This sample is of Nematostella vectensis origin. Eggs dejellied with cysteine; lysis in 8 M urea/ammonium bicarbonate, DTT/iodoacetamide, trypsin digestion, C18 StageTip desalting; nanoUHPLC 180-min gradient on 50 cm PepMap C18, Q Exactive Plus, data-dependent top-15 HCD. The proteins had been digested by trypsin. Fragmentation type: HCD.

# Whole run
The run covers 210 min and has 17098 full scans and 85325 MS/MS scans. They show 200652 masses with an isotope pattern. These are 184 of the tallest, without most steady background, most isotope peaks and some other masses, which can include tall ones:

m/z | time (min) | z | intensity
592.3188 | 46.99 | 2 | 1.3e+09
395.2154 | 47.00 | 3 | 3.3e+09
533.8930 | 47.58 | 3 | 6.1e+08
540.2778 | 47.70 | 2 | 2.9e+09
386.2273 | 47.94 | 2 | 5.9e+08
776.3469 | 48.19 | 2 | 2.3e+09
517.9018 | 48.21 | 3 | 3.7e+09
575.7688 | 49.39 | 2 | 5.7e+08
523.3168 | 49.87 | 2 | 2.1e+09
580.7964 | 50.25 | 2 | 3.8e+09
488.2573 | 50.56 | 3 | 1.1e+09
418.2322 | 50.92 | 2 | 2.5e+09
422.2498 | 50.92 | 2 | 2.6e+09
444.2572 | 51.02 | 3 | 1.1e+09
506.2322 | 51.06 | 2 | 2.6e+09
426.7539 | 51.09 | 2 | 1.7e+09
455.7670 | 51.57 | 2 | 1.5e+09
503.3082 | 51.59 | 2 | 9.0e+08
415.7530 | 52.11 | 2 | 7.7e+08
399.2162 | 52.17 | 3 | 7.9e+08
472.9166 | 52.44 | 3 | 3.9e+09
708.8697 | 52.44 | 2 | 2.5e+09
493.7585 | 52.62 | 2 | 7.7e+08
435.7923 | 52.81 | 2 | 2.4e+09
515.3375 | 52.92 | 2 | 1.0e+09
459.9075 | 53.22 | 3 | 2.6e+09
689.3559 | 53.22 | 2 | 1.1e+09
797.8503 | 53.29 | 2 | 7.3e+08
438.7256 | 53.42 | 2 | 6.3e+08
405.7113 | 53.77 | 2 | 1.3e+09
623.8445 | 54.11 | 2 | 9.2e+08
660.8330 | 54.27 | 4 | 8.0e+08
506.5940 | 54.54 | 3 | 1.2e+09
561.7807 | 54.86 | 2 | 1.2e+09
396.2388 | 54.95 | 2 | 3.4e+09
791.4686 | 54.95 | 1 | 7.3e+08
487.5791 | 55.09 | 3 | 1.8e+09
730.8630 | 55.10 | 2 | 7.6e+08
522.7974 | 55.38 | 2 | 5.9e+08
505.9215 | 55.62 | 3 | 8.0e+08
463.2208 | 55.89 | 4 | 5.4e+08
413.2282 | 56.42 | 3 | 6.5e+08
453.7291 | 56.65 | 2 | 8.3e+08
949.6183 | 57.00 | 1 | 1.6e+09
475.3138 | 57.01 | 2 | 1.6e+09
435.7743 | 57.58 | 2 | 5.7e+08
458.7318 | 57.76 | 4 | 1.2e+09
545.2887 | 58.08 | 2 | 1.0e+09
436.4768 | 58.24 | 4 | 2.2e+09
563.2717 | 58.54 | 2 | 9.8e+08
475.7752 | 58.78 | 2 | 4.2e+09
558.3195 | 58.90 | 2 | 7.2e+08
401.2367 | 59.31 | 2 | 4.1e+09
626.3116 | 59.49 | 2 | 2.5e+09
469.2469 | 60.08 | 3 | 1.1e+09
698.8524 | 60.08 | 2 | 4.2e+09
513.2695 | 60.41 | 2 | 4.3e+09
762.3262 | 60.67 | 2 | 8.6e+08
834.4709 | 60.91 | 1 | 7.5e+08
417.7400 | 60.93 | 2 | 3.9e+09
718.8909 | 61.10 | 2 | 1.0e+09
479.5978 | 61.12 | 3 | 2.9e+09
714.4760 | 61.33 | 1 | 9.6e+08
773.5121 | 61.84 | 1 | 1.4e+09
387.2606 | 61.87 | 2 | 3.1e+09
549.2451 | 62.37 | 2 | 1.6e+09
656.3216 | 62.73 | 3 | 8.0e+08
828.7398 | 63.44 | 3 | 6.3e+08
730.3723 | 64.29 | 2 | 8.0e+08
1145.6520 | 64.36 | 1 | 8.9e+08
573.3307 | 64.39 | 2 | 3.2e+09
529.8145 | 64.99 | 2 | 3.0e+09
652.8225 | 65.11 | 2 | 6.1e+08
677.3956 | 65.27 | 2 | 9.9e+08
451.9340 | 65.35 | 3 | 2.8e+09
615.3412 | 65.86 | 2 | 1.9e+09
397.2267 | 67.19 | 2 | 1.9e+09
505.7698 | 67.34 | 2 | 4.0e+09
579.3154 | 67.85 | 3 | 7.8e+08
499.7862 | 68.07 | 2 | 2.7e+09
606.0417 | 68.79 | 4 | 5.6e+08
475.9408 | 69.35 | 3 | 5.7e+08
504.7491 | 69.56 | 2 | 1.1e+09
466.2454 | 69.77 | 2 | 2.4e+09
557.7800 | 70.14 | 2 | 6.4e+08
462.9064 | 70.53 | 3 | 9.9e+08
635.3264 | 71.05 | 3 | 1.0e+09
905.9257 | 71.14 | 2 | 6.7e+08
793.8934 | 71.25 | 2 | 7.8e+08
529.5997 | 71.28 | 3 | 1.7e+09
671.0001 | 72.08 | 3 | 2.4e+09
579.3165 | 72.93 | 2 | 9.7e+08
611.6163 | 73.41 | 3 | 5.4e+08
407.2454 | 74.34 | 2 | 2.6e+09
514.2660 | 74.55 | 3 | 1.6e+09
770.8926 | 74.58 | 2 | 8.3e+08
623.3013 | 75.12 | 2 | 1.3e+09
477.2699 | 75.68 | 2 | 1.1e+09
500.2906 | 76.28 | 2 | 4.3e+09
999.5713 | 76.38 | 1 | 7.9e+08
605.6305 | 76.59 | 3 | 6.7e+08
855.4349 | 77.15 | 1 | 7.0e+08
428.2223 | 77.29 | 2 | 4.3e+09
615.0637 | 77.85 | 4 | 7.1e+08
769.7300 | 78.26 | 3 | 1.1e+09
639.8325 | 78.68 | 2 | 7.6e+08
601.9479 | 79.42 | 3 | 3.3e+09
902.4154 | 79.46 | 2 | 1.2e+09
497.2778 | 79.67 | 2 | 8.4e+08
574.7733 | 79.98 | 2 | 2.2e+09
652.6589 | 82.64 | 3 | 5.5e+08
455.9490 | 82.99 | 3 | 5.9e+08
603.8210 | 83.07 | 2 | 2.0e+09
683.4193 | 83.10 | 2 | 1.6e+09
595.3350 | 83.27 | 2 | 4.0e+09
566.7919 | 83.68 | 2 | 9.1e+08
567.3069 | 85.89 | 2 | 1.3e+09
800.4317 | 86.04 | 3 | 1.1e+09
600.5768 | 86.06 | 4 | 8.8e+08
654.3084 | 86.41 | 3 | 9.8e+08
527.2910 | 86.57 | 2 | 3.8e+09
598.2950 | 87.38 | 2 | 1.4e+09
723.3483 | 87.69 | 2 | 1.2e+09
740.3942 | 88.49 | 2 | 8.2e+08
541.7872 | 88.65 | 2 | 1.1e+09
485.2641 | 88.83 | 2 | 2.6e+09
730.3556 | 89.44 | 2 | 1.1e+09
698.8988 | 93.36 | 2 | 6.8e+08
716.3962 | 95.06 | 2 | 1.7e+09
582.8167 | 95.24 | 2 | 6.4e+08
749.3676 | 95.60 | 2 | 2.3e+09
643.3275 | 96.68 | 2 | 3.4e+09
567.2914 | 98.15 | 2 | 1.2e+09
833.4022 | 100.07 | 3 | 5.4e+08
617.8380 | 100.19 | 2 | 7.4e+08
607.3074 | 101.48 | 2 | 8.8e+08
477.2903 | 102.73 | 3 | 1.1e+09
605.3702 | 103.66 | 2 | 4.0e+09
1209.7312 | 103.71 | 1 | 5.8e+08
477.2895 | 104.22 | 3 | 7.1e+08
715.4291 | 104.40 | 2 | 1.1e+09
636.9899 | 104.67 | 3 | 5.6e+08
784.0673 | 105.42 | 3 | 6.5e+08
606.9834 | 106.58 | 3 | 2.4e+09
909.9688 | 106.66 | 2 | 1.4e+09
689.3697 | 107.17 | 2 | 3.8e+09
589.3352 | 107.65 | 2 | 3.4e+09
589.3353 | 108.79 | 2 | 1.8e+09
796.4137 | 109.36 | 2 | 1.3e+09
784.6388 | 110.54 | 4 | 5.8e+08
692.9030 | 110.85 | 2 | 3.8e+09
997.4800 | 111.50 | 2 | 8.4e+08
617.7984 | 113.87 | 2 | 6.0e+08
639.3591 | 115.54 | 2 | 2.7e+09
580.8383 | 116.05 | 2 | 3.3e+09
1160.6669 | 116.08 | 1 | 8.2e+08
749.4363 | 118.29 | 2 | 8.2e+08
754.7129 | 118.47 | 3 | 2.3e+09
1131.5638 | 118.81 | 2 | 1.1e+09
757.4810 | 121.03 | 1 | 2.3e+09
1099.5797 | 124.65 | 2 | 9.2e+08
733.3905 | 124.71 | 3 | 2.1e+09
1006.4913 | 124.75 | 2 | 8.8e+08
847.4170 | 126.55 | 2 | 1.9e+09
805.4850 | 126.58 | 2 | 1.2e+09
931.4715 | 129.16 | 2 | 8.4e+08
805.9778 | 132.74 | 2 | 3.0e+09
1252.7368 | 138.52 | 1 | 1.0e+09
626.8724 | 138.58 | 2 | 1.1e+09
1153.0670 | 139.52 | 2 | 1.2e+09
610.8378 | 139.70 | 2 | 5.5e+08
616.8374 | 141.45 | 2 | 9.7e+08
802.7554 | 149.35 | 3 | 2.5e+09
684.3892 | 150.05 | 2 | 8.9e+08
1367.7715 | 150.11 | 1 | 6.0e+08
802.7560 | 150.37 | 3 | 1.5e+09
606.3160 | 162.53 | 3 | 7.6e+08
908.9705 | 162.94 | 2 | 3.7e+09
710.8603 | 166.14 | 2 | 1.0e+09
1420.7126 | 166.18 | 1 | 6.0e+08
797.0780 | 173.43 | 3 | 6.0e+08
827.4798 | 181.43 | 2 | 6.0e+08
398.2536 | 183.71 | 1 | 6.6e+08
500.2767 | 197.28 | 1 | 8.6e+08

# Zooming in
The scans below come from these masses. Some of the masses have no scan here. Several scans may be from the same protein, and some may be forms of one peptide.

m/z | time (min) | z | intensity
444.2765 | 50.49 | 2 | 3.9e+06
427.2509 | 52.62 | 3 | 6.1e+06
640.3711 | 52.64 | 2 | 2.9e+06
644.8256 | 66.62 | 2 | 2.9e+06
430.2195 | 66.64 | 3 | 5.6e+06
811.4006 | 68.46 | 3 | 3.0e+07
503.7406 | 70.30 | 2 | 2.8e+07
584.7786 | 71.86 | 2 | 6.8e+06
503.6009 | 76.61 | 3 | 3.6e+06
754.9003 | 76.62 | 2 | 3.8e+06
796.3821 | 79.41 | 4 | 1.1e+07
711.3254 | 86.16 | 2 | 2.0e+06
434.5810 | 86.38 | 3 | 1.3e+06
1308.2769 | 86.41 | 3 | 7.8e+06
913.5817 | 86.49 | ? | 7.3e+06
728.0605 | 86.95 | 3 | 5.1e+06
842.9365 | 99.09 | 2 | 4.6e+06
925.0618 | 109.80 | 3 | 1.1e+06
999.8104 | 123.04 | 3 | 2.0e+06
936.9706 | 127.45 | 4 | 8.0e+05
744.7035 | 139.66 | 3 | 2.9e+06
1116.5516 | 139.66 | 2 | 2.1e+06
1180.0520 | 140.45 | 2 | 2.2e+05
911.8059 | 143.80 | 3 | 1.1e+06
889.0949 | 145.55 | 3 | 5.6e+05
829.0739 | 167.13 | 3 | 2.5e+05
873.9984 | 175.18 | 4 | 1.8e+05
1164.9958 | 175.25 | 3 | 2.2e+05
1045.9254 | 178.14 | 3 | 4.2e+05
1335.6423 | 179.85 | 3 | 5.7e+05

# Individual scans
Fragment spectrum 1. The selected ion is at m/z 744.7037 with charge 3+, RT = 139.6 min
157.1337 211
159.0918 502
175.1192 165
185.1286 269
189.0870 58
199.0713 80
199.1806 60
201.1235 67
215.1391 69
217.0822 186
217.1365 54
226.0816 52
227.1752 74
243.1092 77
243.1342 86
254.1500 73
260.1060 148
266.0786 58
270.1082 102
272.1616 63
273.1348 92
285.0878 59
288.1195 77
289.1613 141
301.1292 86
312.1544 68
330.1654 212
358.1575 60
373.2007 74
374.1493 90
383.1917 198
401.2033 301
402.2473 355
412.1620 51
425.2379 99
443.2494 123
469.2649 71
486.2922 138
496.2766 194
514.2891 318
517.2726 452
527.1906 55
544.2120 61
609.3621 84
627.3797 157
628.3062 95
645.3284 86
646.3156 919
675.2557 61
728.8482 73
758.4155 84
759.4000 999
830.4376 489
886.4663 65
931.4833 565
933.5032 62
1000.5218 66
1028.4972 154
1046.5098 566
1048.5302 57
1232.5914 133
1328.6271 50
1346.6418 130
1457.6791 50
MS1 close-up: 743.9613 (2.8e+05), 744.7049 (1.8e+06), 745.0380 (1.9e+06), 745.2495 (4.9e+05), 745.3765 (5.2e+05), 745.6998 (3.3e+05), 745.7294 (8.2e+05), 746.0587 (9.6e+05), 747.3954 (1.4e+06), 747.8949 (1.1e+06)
Matched peaks:
  175.12 y1 +R
  289.16 y2 +N
  402.25 y3 +L
  517.27 y4 +D
  646.32 y5 +E
  759.40 y6 +L
  830.44 y7 +A
  931.48 y8 +T
  1046.51 y9 +D
  1232.59 y10 +W
  1346.64 y11 +N
  185.13 b2 +LA
  272.16 b3 +S
  401.20 b4 +E
  514.29 b5 +I
  627.38 b6 +L
  758.42 b7 +M
  886.47 b8 +Q
  1000.52 b9 +N
  628.31 y5-H2O
  1028.50 y9-H2O
  1328.63 y11-H2O
  1457.68 y12-NH3
  728.85 y12-H2O(2+)
  254.15 b3-H2O
  383.19 b4-H2O
  496.28 b5-H2O
  609.36 b6-H2O
  157.13 a2
  486.29 a5
  189.09 internal SE-CO
  199.07 internal SE-H2O
  199.18 internal IL-CO
  215.14 internal EI-CO
  217.08 internal SE
  227.18 internal IL
  243.11 internal QN
  243.13 internal EI
  260.11 internal MQ
  270.11 internal ASE-H2O
  273.13 internal NW-CO
  288.12 internal ASE
  301.13 internal NW
  312.15 internal SEI-H2O
  330.17 internal SEI
  374.15 internal MQN
  443.25 internal SEIL
  544.21 internal QNWD
  159.09 imm. W
Ranked matches:
#1 LASEILMQNWDTALEDLNR - near certain, 99%

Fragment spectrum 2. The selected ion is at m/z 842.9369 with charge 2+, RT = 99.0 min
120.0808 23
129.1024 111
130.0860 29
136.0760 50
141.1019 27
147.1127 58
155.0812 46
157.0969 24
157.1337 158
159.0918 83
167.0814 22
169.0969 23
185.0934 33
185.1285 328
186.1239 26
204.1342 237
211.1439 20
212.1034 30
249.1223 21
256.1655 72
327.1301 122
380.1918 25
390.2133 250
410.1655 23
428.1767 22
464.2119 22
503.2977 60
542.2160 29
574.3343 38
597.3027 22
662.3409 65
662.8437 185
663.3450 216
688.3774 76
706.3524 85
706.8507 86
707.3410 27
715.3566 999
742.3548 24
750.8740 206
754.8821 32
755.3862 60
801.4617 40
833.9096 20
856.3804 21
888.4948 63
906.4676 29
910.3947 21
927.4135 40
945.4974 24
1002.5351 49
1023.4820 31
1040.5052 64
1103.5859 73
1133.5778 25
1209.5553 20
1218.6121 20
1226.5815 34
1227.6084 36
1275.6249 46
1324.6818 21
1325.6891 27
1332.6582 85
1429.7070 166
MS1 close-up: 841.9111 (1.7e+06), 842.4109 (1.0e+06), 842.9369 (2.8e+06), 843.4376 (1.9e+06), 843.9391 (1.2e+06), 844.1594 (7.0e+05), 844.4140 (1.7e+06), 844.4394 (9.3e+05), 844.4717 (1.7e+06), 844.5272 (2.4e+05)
Matched peaks:
  147.11 y1 +K
  204.13 y2 +G
  390.21 y3 +W
  503.30 y4 +L
  574.33 y5 +A
  688.38 y6 +N
  801.46 y7 +L
  888.49 y8 +S
  1002.54 y9 +N
  1103.59 y10 +T
  1218.61 y11 +D
  1275.62 y12 +G
  1332.66 y13 +G
  1429.71 y14 +P
  715.36 y14(2+)
  750.87 y15(2+) +A
  185.13 b2 +AL
  256.17 b3 +A
  129.10 y1-H2O
  130.09 y1-NH3
  186.12 y2-H2O
  706.35 y14-H2O(2+)
  706.85 y14-NH3(2+)
  742.35 y15-NH3(2+)
  157.13 a2
  141.10 internal AP-CO
  155.08 internal PG
  169.10 internal AP
  212.10 internal PGG
  327.13 internal PGGD
  428.18 internal PGGDT
  159.09 imm. W
Ranked matches:
#1 ALAPGGDTNSLNALWGK - near certain, 99%

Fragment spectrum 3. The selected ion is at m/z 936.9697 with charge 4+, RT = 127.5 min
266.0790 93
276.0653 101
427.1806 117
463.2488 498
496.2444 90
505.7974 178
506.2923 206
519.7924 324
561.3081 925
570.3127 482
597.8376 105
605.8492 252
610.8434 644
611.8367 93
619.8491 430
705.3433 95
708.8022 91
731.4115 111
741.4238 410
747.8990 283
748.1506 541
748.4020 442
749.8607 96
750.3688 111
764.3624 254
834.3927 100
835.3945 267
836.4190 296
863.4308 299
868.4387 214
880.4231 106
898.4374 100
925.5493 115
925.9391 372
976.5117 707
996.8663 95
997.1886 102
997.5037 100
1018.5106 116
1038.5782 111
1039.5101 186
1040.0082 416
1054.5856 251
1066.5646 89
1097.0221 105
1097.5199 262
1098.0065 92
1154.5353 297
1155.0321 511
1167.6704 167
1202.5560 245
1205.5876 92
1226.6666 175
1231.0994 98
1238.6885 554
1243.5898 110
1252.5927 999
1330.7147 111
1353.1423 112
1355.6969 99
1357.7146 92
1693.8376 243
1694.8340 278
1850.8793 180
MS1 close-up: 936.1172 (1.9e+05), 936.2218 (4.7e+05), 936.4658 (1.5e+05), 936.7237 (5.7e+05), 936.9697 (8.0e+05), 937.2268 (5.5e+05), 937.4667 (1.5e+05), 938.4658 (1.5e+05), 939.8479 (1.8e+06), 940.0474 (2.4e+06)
Matched peaks:
  764.36 y6
  863.43 y7 +V
  976.51 y8 +I
  1226.67 y10 +HI
  1355.70 y11 +E
  496.24 y12(3+) +M
  1850.88 y16
  925.94 y16(2+)
  1039.51 y19(2+) +GGI
  1097.02 y20(2+) +D
  1154.54 y21(2+) +D
  1252.59 y23(2+) +PV
  835.39 y23(3+)
  731.41 b7
  463.25 b9(2+) +HG
  1038.58 b10 +I
  519.79 b10(2+)
  570.31 b11(2+) +T
  1238.69 b12 +V
  619.85 b12(2+)
  1018.51 b21(2+)
  1243.59 y23-H2O(2+)
  561.31 b11-H2O(2+)
  610.84 b12-H2O(2+)
  427.18 internal PVDD
  1040.01 y19(2+)+i
  1097.52 y20(2+)+i
  1155.03 y21(2+)+i
Ranked matches:
#1 KLGDLGFHGITVPVDDGGIGSGYMEHIIVLEEMSR via the M+3 peak - very likely, 90%

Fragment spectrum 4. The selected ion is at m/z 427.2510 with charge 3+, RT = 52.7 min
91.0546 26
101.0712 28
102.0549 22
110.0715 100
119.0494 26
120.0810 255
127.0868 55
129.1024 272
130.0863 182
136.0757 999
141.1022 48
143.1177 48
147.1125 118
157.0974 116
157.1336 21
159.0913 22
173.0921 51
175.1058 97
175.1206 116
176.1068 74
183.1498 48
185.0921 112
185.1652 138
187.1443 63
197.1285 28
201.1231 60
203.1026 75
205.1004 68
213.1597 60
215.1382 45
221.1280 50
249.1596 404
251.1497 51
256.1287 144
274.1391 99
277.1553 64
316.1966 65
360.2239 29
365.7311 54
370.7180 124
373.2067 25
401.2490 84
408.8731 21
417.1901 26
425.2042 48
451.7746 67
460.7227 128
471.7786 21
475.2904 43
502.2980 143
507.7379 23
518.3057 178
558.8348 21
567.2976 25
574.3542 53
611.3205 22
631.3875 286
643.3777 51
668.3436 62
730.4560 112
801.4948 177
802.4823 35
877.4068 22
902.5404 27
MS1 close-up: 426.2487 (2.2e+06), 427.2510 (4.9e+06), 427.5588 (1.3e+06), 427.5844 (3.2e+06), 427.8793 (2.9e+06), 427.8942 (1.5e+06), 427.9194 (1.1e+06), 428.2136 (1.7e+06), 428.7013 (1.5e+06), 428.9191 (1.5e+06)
Matched peaks:
  175.12 y1 +R
  518.31 y4 +TNK
  631.39 y5 +I
  316.20 y5(2+)
  730.46 y6 +V
  365.73 y6(2+)
  801.49 y7 +A
  401.25 y7(2+)
  902.54 y8 +T
  451.77 y8(2+)
  502.30 y9(2+) +T
  558.83 y10(2+) +L
  277.16 b2 +YL
  249.16 a2
  173.09 internal TA
  175.11 internal TT-CO
  185.09 internal TT-H2O
  185.17 internal VI-CO
  187.14 internal LT-CO
  197.13 internal LT-H2O
  203.10 internal TT
  213.16 internal VI
  215.14 internal LT
  256.13 internal TTA-H2O
  274.14 internal TTA
  373.21 internal TTAV
  136.08 imm. Y
Ranked matches:
#1 YLTTAVITNKR - near certain, 99%

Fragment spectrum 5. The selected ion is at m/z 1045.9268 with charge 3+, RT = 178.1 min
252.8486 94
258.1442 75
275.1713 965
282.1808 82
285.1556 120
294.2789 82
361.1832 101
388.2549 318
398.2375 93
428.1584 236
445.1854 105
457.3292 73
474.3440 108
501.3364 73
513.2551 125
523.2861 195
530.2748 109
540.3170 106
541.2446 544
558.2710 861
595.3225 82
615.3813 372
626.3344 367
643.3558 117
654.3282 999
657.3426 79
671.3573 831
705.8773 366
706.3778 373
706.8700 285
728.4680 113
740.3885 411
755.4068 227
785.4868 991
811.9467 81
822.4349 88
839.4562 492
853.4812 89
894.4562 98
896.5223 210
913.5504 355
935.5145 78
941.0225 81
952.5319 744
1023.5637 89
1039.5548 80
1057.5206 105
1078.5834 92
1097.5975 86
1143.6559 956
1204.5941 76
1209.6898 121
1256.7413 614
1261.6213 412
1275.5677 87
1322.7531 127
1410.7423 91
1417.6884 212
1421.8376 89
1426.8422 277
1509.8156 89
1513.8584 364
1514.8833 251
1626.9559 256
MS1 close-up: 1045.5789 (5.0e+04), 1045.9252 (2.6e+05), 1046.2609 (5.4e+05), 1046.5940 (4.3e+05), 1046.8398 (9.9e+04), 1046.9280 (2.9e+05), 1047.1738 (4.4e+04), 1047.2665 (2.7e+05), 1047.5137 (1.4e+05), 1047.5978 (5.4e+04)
Matched peaks:
  275.17 y3 +AGK
  388.25 y4 +L
  501.34 y5 +I
  615.38 y6 +N
  728.47 y7 +L
  785.49 y8 +G
  913.55 y9 +Q
  1143.66 y11 +VM
  1256.74 y12 +I
  1426.84 y14 +GI
  1513.86 y15 +S
  1626.96 y16 +I
  445.19 b5
  558.27 b6 +I
  671.36 b7 +I
  952.53 b10 +PAI
  1023.56 b11 +A
  1410.74 b15
  1509.82 b16 +V
  258.14 y3-NH3
  896.52 y9-NH3
  428.16 b5-NH3
  541.24 b6-NH3
  654.33 b7-NH3
  935.51 b10-NH3
  530.27 a6
  643.36 a7
  282.18 internal IPA
  285.16 internal GNI
  398.24 internal GNII
Ranked matches:
#1 AMAGNIIPAIATTNAVISGIIVMQGLNILAGK - near certain, 99%

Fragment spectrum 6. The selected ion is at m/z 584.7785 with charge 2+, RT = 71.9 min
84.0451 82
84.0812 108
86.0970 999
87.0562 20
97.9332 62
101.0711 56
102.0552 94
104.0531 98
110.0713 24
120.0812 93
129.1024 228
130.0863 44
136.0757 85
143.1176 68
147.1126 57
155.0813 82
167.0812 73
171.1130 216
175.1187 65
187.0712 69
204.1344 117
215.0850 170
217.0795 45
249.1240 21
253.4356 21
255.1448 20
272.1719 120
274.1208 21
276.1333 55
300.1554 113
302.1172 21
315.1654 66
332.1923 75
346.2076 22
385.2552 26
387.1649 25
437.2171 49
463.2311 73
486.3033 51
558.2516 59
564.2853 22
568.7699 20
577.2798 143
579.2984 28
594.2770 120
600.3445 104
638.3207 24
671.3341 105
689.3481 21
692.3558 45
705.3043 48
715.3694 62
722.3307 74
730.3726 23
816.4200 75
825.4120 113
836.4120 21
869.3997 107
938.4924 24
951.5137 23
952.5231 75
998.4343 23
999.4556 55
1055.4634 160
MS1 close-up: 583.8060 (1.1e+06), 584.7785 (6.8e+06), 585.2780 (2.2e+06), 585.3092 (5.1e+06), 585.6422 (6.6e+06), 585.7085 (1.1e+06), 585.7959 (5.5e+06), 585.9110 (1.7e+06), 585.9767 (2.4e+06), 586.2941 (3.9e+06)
Matched peaks:
  147.11 y1 +K
  204.13 y2 +G
  332.19 y3 +Q
  463.23 y4 +M
  594.28 y5 +M
  722.33 y6 +Q
  869.40 y7 +F
  998.43 y8 +E
  1055.46 y9 +G
  171.11 b2 +IG
  300.16 b3 +E
  129.10 y1-H2O
  130.09 y1-NH3
  315.17 y3-NH3
  705.30 y6-NH3
  558.25 b5-NH3
  143.12 a2
  187.07 internal GE
  276.13 internal FQ
  84.05 imm. E-H2O
  84.08 imm. K-NH3
  86.10 imm. L/I
  101.07 imm. Q
  102.06 imm. E
  104.05 imm. M
  120.08 imm. F
Ranked matches:
#1 IGEFQMMQGK - near certain, 99%

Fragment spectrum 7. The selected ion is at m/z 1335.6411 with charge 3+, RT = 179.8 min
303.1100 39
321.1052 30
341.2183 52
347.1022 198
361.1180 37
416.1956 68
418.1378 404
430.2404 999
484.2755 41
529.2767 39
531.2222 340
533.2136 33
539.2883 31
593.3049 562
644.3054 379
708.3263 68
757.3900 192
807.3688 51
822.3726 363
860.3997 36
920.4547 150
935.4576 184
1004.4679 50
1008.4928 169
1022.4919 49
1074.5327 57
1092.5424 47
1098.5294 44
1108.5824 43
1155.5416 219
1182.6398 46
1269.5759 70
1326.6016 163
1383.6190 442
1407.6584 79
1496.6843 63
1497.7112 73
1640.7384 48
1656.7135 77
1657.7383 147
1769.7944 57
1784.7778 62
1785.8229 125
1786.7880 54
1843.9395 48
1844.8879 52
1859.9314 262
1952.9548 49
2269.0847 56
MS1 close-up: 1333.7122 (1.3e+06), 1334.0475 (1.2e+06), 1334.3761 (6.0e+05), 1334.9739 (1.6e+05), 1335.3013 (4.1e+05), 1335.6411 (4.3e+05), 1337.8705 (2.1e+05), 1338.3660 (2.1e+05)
Matched peaks:
  430.24 y4
  593.30 y5 +Y
  708.33 y6 +D
  822.37 y7 +N
  935.46 y8 +I
  1098.53 y9 +Y
  1155.54 y10 +G
  1269.58 y11 +N
  1326.60 y12 +G
  1383.62 y13 +G
  1784.78 y16 +QC[+57.0215]L
  347.10 b3 +DC[+57.0215]A
  418.14 b4 +A
  531.22 b5 +I
  644.31 b6 +I
  757.39 b7 +L
  920.45 b8 +Y
  1092.54 b10 +TA
  1074.53 b10-H2O
  303.11 internal C[+57.0215]AA
  416.20 internal C[+57.0215]AAI
Ranked matches:
#1 DC[+57.0215]AAIILYTAENATQVALDAIQC[+57.0215]LGGNGYINDYPTGR via the M+3 peak - likely, 70%
#2 DC[+57.0215]AAIILYTAEN[+0.9840]ATQVALDAIQC[+57.0215]LGGNGYINDYPTGR via the M+2 peak - long shot, 25%
The 1 Da shift has two readings: isotope or deamidation.

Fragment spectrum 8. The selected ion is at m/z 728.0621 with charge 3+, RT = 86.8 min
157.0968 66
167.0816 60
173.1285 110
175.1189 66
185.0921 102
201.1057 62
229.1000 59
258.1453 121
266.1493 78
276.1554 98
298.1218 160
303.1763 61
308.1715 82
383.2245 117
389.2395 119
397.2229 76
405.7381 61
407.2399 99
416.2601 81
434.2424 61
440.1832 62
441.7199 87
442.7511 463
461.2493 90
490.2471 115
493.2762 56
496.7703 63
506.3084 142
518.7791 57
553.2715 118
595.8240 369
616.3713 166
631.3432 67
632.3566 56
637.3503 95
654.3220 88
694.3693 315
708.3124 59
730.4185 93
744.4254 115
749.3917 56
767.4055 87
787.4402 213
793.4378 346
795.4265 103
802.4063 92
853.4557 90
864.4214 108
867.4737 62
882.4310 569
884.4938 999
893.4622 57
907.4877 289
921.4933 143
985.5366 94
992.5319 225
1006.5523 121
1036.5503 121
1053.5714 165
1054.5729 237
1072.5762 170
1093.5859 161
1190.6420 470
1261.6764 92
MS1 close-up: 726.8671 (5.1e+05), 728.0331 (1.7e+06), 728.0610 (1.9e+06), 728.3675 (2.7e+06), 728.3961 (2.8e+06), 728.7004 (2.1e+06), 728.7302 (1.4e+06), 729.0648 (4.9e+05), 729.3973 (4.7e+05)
Matched peaks:
  276.16 y2 +EK
  389.24 y3 +I
  616.37 y5 +QV
  744.43 y6 +Q
  907.49 y7 +Y
  1006.55 y8 +V
  1093.59 y9 +S
  1190.64 y10 +P
  595.82 y10(2+)
  1261.68 y11 +A
  631.34 y11(2+)
  308.17 b3 +LGH
  407.24 b4 +V
  506.31 b5 +V
  637.35 b6 +M
  694.37 b7 +G
  793.44 b8 +V
  397.22 b8(2+)
  921.49 b9 +Q
  461.25 b9(2+)
  992.53 b10 +A
  496.77 b10(2+)
  258.15 y2-H2O
  157.10 internal GV
  167.08 internal PS-H2O
  185.09 internal PS
Ranked matches:
#1 LGHVVMGVQAPSVYQQVIEK - near certain, 99%

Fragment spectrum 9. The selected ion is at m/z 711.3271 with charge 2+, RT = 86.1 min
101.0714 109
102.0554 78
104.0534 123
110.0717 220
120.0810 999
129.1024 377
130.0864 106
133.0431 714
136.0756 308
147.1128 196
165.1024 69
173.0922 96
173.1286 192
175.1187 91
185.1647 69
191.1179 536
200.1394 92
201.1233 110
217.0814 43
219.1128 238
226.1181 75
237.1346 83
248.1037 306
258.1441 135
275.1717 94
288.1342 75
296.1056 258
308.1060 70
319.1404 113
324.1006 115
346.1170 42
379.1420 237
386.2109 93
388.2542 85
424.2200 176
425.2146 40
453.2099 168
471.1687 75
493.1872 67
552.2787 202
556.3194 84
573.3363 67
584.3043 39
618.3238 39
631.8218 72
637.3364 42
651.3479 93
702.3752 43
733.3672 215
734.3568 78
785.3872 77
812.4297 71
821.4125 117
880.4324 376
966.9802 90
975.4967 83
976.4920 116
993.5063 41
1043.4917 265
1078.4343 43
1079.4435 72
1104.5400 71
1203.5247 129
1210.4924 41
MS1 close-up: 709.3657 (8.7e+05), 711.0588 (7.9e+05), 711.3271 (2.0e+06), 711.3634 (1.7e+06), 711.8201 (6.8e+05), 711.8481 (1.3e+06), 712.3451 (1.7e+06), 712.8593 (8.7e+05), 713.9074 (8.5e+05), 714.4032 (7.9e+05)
Matched peaks:
  147.11 y1 +K
  275.17 y2 +Q
  388.25 y3 +L
  573.34 y5 +NA
  733.37 y6 +C[+57.0215]
  880.43 y7 +F
  1043.49 y8 +Y
  1203.52 y9 +C[+57.0215]
  219.11 b2 +AF
  379.14 b3 +C[+57.0215]
  129.10 y1-H2O
  130.09 y1-NH3
  258.14 y2-NH3
  191.12 a2
  296.11 internal C[+57.0215]Y-CO
  308.11 internal FC[+57.0215]
  324.10 internal C[+57.0215]Y
  346.12 internal C[+57.0215]NA
  471.17 internal FC[+57.0215]Y
  493.19 internal FC[+57.0215]NA
  101.07 imm. Q
  120.08 imm. F
  133.04 imm. C(cam)
  136.08 imm. Y
Ranked matches:
#1 AFC[+57.0215]YFC[+57.0215]NALQK - very likely, 90%

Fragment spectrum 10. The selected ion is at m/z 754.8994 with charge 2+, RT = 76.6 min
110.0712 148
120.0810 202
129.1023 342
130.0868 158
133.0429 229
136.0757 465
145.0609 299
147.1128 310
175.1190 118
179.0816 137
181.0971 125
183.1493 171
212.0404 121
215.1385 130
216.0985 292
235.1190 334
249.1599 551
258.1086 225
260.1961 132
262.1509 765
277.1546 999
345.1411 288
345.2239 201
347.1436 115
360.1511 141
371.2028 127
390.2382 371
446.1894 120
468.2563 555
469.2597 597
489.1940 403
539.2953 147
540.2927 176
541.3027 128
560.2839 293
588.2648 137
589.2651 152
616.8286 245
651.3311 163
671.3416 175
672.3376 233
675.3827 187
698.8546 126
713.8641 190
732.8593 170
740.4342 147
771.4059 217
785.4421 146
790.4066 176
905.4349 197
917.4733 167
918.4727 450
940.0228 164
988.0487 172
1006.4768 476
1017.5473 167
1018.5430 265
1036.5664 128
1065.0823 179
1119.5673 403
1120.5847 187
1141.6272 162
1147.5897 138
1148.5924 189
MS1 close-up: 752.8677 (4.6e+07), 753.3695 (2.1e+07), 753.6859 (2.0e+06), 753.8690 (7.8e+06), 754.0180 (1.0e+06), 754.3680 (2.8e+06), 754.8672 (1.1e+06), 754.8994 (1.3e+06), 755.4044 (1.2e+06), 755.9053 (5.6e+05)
Matched peaks:
  175.12 y1 +R
  262.15 y2 +S
  675.38 y6
  790.41 y7 +D
  905.43 y8 +D
  1006.48 y9 +T
  1119.57 y10 +L
  560.28 y10(2+)
  616.83 y11(2+) +I
  277.15 b2 +LY
  390.24 b3 +I
  360.15 y3-NH3
  249.16 a2
  136.08 imm. Y
Ranked matches:
#1 LYILTDDGKLDSR - near certain, 99%

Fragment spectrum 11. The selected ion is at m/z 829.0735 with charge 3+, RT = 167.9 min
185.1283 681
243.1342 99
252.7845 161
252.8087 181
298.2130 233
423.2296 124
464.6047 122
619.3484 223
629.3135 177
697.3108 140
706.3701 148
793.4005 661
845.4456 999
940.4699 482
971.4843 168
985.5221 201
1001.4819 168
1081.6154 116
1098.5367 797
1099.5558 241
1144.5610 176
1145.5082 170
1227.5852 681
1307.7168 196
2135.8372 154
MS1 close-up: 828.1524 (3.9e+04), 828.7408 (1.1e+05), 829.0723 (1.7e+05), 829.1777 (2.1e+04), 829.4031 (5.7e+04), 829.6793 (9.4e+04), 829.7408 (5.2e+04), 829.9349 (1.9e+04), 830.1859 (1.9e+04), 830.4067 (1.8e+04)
Matched peaks: none made
Ranked matches: no confident match

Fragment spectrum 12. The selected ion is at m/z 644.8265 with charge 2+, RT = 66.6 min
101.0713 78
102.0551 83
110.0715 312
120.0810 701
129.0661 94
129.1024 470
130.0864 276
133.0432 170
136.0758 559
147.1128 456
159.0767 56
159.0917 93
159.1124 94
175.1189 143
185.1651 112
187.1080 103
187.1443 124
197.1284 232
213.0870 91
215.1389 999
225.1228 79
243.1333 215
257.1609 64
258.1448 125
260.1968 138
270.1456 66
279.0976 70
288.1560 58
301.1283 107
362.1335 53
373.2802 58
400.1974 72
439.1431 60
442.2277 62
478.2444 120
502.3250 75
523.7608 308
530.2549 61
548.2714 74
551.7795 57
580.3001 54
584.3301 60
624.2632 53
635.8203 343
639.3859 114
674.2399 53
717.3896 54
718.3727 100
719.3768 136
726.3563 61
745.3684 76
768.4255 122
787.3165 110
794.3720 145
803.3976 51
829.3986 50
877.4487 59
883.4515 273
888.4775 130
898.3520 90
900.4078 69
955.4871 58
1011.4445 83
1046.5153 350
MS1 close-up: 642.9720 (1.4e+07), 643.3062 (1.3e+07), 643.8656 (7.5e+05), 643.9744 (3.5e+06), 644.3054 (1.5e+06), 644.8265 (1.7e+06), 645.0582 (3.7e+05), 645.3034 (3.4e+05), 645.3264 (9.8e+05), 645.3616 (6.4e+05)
Matched peaks:
  147.11 y1 +K
  260.20 y2 +L
  373.28 y3 +L
  502.33 y4 +E
  639.39 y5 +H
  768.43 y6 +E
  883.45 y7 +D
  442.23 y7(2+)
  1046.52 y8 +Y
  523.76 y8(2+)
  580.30 y9(2+) +I
  243.13 b2 +EI
  787.32 b6
  129.10 y1-H2O
  130.09 y1-NH3
  225.12 b2-H2O
  898.35 b7-H2O
  1011.44 b8-H2O
  102.06 a1
  215.14 a2
  635.82 precursor-H2O(2+)
  279.10 internal YD
  110.07 imm. H
  136.08 imm. Y
Ranked matches:
#1 EIYDEHELLK - near certain, 99%

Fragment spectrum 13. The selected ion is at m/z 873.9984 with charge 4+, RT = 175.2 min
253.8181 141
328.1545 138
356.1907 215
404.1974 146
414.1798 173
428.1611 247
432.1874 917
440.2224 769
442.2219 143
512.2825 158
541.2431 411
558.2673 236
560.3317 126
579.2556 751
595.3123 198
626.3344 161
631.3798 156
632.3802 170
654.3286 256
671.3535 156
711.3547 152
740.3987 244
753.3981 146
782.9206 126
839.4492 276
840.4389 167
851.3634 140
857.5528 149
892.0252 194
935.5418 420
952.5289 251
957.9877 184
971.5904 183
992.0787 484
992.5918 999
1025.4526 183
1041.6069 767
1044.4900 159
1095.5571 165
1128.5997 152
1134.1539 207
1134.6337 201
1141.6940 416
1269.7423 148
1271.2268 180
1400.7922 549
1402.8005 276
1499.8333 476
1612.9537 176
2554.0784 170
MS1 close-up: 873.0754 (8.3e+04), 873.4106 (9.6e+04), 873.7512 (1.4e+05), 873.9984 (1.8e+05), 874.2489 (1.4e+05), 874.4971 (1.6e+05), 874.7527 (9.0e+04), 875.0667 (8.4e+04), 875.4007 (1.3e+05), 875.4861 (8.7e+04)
Matched peaks:
  560.33 y5
  631.38 y6 +A
  857.55 y8 +IL
  971.59 y9 +N
  1141.69 y11 +GL
  1269.74 y12 +Q
  1400.79 y13 +M
  1499.83 y14 +V
  1612.95 y15 +I
  892.03 y17(2+) +GI
  935.54 y18(2+) +S
  992.08 y19(2+) +I
  1041.61 y20(2+) +V
  1134.15 y22(2+) +NA
  558.27 b6
  671.35 b7 +I
  839.45 b9 +PA
  952.53 b10 +I
  1402.80 y28-NH3(2+)
  428.16 b5-NH3
  541.24 b6-NH3
  654.33 b7-NH3
  356.19 internal AGNI
  632.38 y6+i
Ranked matches:
#1 AMAGNIIPAIATTNAVISGIIVMQGLNILAGKLDK via the M+1 peak - very likely, 95%

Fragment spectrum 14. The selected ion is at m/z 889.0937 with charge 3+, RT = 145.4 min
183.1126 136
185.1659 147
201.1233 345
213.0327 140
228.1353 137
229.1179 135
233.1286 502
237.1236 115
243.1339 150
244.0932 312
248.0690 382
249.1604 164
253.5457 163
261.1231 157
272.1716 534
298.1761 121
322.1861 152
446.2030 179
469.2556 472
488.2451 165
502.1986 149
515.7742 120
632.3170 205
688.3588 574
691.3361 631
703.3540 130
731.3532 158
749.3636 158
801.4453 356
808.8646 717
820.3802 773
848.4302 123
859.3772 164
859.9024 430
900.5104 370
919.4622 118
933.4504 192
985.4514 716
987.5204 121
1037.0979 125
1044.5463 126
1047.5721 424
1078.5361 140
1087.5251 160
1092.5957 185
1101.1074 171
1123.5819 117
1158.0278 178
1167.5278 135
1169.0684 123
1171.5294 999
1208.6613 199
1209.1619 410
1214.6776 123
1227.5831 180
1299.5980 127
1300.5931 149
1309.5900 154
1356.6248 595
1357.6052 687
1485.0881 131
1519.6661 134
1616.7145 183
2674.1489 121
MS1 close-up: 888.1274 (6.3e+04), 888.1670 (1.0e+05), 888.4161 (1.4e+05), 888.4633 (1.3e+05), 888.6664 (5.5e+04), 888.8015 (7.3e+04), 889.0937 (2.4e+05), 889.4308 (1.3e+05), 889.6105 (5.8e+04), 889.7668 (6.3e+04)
Matched peaks: none made
Ranked matches: not identified

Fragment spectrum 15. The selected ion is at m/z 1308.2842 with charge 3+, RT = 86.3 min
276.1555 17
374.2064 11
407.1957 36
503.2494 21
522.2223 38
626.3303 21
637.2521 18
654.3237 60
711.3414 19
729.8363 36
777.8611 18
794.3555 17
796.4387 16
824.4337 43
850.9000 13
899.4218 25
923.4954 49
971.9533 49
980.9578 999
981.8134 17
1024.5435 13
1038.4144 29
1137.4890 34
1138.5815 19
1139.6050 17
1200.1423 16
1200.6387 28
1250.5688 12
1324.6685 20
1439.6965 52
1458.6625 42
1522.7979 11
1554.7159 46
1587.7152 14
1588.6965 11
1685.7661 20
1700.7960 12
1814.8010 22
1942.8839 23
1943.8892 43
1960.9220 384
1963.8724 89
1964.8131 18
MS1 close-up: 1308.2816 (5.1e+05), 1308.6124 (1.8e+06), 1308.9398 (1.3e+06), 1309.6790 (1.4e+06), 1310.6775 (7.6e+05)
Matched peaks: none made
Ranked matches: no confident match

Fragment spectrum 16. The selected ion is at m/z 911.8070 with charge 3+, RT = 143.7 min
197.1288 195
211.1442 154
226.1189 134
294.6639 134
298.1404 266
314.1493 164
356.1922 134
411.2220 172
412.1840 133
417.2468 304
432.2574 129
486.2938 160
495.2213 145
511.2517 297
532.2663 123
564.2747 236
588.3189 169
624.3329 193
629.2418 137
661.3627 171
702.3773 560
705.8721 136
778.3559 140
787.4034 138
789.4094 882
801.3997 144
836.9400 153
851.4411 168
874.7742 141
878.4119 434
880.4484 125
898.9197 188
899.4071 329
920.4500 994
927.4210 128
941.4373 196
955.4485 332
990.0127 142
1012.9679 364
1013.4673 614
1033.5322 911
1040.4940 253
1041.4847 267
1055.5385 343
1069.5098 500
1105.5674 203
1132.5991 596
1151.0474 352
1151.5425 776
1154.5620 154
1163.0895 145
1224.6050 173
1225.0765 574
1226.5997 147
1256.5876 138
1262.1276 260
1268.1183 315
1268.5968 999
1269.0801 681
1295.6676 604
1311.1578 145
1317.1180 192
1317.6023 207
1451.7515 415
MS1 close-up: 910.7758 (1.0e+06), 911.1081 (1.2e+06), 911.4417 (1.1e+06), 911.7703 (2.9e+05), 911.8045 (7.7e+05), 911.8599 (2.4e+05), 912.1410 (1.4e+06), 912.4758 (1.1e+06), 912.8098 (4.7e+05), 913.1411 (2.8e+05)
Matched peaks:
  417.25 y3 +IER
  532.27 y4 +D
  702.38 y6 +GL
  789.41 y7 +S
  920.45 y8 +M
  1033.53 y9 +L
  1132.60 y10 +V
  1295.67 y11 +Y
  1451.75 y13 +GV
  990.01 y18(2+)
  1055.54 y19(2+) +M
  1226.60 y22(2+) +ENV
  1262.13 y23(2+) +A
  211.14 b2 +IP
  411.22 b4 +AE
  624.33 b6 +NV
  941.44 b9 +MGE
  1040.49 b10 +V
  1154.56 b11 +N
  801.40 b15(2+)
  298.14 internal PAE
  412.18 internal PAEN
  511.25 internal PAENV
Ranked matches:
#1 IPAENVMGEVNKGVYVLMSGLDIER - near certain, 99%

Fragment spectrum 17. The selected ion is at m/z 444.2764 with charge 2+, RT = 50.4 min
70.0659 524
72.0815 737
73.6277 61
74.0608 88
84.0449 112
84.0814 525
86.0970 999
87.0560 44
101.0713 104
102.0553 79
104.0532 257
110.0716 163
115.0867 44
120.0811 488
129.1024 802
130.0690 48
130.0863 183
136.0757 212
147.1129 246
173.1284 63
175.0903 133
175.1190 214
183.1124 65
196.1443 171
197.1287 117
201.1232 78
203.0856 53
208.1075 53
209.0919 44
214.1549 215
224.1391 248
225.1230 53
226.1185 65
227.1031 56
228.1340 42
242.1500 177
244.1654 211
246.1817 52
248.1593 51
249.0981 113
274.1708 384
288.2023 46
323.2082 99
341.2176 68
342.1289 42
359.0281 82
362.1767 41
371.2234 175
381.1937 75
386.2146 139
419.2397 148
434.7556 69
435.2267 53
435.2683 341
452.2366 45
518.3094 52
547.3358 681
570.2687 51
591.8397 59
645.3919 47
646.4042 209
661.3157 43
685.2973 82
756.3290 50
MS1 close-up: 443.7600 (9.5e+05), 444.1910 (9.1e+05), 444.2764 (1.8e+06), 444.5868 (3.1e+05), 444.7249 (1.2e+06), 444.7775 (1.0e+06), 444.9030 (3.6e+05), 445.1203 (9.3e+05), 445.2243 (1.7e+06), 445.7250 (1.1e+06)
Matched peaks:
  147.11 y1 +K
  547.34 y4 +PFR
  274.17 y4(2+)
  646.40 y5 +V
  242.15 b2 +QL
  341.22 b3 +V
  371.22 b6(2+) +PFR
  129.10 y1-H2O
  130.09 y1-NH3
  224.14 b2-H2O
  225.12 b2-NH3
  323.21 b3-H2O
  101.07 a1
  214.15 a2
  435.27 precursor-H2O(2+)
  197.13 internal VP
  70.07 imm. P
  72.08 imm. V
  84.04 imm. Q-NH3
  84.08 imm. K-NH3
  86.10 imm. L/I
  120.08 imm. F
Ranked matches:
#1 QLVPFRK - toss-up, 60%

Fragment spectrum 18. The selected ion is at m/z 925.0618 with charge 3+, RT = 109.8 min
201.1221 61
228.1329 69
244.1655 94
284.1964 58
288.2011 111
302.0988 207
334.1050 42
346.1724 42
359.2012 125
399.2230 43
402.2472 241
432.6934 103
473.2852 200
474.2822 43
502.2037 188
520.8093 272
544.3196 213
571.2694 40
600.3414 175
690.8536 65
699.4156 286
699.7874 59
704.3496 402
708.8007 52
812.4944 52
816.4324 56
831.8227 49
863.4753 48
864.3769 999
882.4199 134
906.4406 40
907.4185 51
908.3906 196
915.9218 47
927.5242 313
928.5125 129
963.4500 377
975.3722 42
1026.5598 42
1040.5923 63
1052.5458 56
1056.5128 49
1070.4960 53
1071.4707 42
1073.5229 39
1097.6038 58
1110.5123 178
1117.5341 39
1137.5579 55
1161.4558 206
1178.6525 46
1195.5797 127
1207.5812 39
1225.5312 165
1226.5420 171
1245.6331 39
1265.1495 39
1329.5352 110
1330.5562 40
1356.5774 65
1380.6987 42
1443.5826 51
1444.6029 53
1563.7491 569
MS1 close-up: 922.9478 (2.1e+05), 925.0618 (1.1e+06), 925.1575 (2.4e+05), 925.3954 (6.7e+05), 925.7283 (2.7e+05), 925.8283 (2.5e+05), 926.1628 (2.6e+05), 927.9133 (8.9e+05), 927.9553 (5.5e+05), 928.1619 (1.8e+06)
Matched peaks:
  288.20 y2 +IR
  402.25 y3 +N
  473.29 y4 +A
  544.32 y5 +A
  704.35 y6 +C[+57.0215]
  864.38 y7 +C[+57.0215]
  432.69 y7(2+)
  963.45 y8 +V
  1110.51 y9 +F
  1225.53 y10 +D
  1356.58 y11 +M
  302.10 b3 +GED
  1161.46 b10
  1329.54 b12 +PA
  708.80 b13(2+) +S
  831.82 b15(2+) +MD
  699.79 b13-H2O(2+)
  201.12 internal LS
  228.13 internal NI
  334.11 internal SMD
  1226.54 y10+i
Ranked matches:
#1 GEDLSWDKDDPASMDFVC[+57.0215]C[+57.0215]AANIR via the M+1 peak - near certain, 99%

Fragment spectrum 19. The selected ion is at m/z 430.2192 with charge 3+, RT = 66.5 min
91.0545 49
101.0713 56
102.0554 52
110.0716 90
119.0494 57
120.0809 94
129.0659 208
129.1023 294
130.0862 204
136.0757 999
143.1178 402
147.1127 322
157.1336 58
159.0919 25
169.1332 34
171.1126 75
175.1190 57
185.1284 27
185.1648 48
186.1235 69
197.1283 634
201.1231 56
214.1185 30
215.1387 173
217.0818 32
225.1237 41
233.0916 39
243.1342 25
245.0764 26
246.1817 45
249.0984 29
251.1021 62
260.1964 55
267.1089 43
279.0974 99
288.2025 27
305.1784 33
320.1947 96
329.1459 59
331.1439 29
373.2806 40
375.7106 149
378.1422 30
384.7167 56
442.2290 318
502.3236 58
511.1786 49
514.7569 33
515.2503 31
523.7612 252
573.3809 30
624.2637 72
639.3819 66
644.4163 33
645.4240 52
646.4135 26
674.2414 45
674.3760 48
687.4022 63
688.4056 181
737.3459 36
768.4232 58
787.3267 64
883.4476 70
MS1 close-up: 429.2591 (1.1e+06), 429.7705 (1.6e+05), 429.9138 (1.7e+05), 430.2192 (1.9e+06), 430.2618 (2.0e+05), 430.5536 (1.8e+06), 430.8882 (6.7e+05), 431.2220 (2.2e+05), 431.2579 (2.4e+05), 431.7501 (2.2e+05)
Same neutral mass as scan 12, at another charge and at about the same time. Shared peaks include scan 12's y2, y3, y4, y5, y6, y7, y7(2+) and y8(2+).
Matched peaks:
  147.11 y1 +K
  260.20 y2 +L
  373.28 y3 +L
  502.32 y4 +E
  639.38 y5 +H
  320.19 y5(2+)
  768.42 y6 +E
  384.72 y6(2+)
  883.45 y7 +D
  442.23 y7(2+)
  523.76 y8(2+) +Y
  243.13 b2 +EI
  787.33 b6
  129.10 y1-H2O
  130.09 y1-NH3
  375.71 y6-H2O(2+)
  514.76 y8-H2O(2+)
  515.25 y8-NH3(2+)
  225.12 b2-H2O
  102.06 a1
  215.14 a2
  217.08 internal DE-CO
  245.08 internal DE
  249.10 internal EH-H2O
  251.10 internal YD-CO
  267.11 internal EH
  279.10 internal YD
  511.18 internal DEHE
  110.07 imm. H
  136.08 imm. Y
Ranked matches:
#1 EIYDEHELLK - near certain, 99%

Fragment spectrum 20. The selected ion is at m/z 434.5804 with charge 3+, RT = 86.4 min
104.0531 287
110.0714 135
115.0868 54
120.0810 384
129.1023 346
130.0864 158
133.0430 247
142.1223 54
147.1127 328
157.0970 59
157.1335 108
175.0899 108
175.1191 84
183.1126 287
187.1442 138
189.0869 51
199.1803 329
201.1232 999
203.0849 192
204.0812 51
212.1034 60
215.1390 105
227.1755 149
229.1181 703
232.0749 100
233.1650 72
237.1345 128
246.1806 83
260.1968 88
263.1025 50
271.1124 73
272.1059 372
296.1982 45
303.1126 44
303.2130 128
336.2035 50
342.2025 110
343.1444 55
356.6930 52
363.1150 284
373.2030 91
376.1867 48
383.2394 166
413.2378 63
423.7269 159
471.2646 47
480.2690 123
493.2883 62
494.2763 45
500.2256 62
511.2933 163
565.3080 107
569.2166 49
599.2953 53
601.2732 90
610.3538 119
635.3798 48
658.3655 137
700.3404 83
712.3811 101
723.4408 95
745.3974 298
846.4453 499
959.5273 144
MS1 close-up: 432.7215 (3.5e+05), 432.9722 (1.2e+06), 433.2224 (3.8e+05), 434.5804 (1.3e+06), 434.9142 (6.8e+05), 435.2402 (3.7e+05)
Matched peaks: none made
Ranked matches: unidentified

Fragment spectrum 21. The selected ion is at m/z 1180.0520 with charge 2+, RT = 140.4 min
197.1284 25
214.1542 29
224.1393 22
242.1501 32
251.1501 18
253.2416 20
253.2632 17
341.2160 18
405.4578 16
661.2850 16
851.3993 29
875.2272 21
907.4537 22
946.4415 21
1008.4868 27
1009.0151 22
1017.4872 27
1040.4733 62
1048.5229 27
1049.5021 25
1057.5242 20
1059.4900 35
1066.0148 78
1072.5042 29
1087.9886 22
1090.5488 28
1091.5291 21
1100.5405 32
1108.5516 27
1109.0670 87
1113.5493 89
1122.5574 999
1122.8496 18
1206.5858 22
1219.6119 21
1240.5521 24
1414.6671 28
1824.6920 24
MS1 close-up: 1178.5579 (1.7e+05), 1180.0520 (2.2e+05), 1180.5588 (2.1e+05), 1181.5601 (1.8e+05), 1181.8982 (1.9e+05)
Matched peaks: none made
Ranked matches: none found

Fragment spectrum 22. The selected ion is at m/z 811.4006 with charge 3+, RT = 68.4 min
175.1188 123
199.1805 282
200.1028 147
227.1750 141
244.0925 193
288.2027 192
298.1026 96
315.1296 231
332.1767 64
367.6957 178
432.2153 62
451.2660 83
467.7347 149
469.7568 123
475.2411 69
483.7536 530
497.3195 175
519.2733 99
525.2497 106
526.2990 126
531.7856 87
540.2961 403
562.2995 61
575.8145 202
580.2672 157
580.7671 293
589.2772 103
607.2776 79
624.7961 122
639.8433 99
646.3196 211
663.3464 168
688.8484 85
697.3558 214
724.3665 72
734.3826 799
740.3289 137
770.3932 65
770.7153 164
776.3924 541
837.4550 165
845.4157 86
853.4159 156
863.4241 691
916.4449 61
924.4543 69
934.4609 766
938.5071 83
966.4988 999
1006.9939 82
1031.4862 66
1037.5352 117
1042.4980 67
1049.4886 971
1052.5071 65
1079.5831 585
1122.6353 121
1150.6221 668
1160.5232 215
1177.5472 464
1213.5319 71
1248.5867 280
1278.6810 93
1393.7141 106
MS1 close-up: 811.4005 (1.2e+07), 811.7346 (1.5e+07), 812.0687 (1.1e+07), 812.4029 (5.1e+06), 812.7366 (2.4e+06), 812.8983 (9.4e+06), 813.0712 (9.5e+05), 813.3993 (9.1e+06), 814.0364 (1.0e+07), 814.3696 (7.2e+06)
Matched peaks: none made
Ranked matches: unidentified

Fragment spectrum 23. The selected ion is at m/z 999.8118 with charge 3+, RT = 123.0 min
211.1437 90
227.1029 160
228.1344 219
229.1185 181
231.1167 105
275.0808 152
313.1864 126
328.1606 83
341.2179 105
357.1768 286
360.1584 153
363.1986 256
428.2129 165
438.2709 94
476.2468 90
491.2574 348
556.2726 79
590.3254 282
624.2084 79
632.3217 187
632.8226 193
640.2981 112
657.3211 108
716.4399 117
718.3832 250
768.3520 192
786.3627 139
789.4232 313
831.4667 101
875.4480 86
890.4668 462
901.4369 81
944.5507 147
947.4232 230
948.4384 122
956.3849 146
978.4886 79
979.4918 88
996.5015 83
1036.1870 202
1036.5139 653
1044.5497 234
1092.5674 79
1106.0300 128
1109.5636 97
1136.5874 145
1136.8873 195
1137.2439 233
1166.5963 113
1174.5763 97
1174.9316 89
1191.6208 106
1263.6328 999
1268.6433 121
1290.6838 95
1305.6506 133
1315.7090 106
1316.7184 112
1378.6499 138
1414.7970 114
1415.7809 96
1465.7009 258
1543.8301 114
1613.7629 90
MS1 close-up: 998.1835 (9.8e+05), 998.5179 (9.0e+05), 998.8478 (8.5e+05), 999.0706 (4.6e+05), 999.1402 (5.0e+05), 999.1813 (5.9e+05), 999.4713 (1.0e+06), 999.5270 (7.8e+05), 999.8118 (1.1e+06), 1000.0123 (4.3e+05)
Matched peaks:
  363.20 y3 +STR
  491.26 y4 +Q
  590.33 y5 +V
  718.38 y6 +Q
  789.42 y7 +A
  890.47 y8 +T
  1263.63 y11 +PEF
  632.32 y11(2+)
  1378.65 y12 +D
  1465.70 y13 +S
  229.12 b2 +DL
  357.18 b3 +Q
  428.21 b4 +A
  556.27 b5 +Q
  657.32 b6 +T
  786.36 b7 +E
  996.50 b9 +PI
  640.30 b6-NH3
  768.35 b7-H2O
  978.49 b9-H2O
  1092.57 b10-NH3
  211.14 internal PI
  227.10 internal EP
  228.13 internal IN
  275.08 internal NC[+57.0215]
  313.19 internal LQA
  328.16 internal QAQ
  341.22 internal IIN
  438.27 internal PIIN
  632.82 y11(2+)+i
  979.49 b9-H2O+i
Ranked matches:
#1 DLQAQTEPIINC[+57.0215]FSDPEFTAQVQSTR via the M+2 peak - very likely, 85%
#2 DLQAQTEPIIN[+0.9840]C[+57.0215]FSDPEFTAQVQSTR via the M+1 peak - long shot, 10%
The 1 Da shift has two readings: isotope or deamidation.

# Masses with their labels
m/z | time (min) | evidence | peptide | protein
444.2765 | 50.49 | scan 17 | QLVPFRK (uncertain) | -
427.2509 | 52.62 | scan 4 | YLTTAVITNKR | v1g163572
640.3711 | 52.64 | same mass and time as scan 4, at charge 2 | YLTTAVITNKR | v1g163572
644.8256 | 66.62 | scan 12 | EIYDEHELLK | v1g163572
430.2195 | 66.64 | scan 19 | EIYDEHELLK | v1g163572
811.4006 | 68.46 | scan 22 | unlabelled | -
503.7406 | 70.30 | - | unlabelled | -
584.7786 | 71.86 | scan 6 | IGEFQMMQGK | Isovaleryl-CoA dehydrogenase, mitochondrial (A7SWC2)
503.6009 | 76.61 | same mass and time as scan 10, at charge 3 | LYILTDDGKLDSR | DUF985 domain-containing protein (A7SQ90)
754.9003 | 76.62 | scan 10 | LYILTDDGKLDSR | DUF985 domain-containing protein (A7SQ90)
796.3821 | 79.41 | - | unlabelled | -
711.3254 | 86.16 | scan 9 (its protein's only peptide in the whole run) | AFC[+57.0215]YFC[+57.0215]NALQK | Zinc finger protein 330 (A7SH11) (rests on one peptide)
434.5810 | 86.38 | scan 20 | unlabelled | -
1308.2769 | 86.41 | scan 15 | unlabelled | -
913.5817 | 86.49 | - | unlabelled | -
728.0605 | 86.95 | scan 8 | LGHVVMGVQAPSVYQQVIEK | v1g163572
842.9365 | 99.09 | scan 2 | ALAPGGDTNSLNALWGK | v1g163572
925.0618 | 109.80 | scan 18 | GEDLSWDKDDPASMDFVC[+57.0215]C[+57.0215]AANIR via the M+1 peak | SUMO-activating enzyme subunit (A7RPW5)
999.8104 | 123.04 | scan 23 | DLQAQTEPIINC[+57.0215]FSDPEFTAQVQSTR via the M+2 peak | v1g163572
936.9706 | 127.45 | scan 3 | KLGDLGFHGITVPVDDGGIGSGYMEHIIVLEEMSR via the M+3 peak | Isovaleryl-CoA dehydrogenase, mitochondrial (A7SWC2)
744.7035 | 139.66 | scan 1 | LASEILMQNWDTALEDLNR | v1g163572
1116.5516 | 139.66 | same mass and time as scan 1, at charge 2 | LASEILMQNWDTALEDLNR | v1g163572
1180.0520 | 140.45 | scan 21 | unlabelled | -
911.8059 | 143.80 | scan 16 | IPAENVMGEVNKGVYVLMSGLDIER | Isovaleryl-CoA dehydrogenase, mitochondrial (A7SWC2)
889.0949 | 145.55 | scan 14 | unlabelled | -
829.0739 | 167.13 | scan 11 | unlabelled | -
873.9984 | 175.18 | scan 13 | AMAGNIIPAIATTNAVISGIIVMQGLNILAGKLDK via the M+1 peak | SUMO-activating enzyme subunit (A7RPW5)
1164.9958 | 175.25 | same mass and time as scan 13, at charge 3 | AMAGNIIPAIATTNAVISGIIVMQGLNILAGKLDK via the M+1 peak | SUMO-activating enzyme subunit (A7RPW5)
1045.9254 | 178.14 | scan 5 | AMAGNIIPAIATTNAVISGIIVMQGLNILAGK | SUMO-activating enzyme subunit (A7RPW5)
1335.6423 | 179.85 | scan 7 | DC[+57.0215]AAIILYTAENATQVALDAIQC[+57.0215]LGGNGYINDYPTGR via the M+3 peak (uncertain) | Isovaleryl-CoA dehydrogenase, mitochondrial (A7SWC2)

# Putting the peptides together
- Scans 1, 2, 4, 8, 12, 19 and 23: 6 peptides of Eukaryotic translation initiation factor 3 subunit E (v1g163572, A7RWP6). These scans cover residues 30-39, 84-109, 157-192, 257-267 and 386-405 of its 448 residues.
- Scans 3, 6, 7 and 16: 4 peptides of Isovaleryl-CoA dehydrogenase, mitochondrial (NEMVEDRAFT_v1g194219, A7SWC2). These scans cover residues 82-116, 259-283, 315-324 and 355-391 of its 422 residues.
- Scans 5, 13 and 18: 3 peptides of SUMO-activating enzyme subunit (NEMVEDRAFT_v1g161397, A7RPW5). These scans cover residues 340-363 and 379-413 of its 624 residues.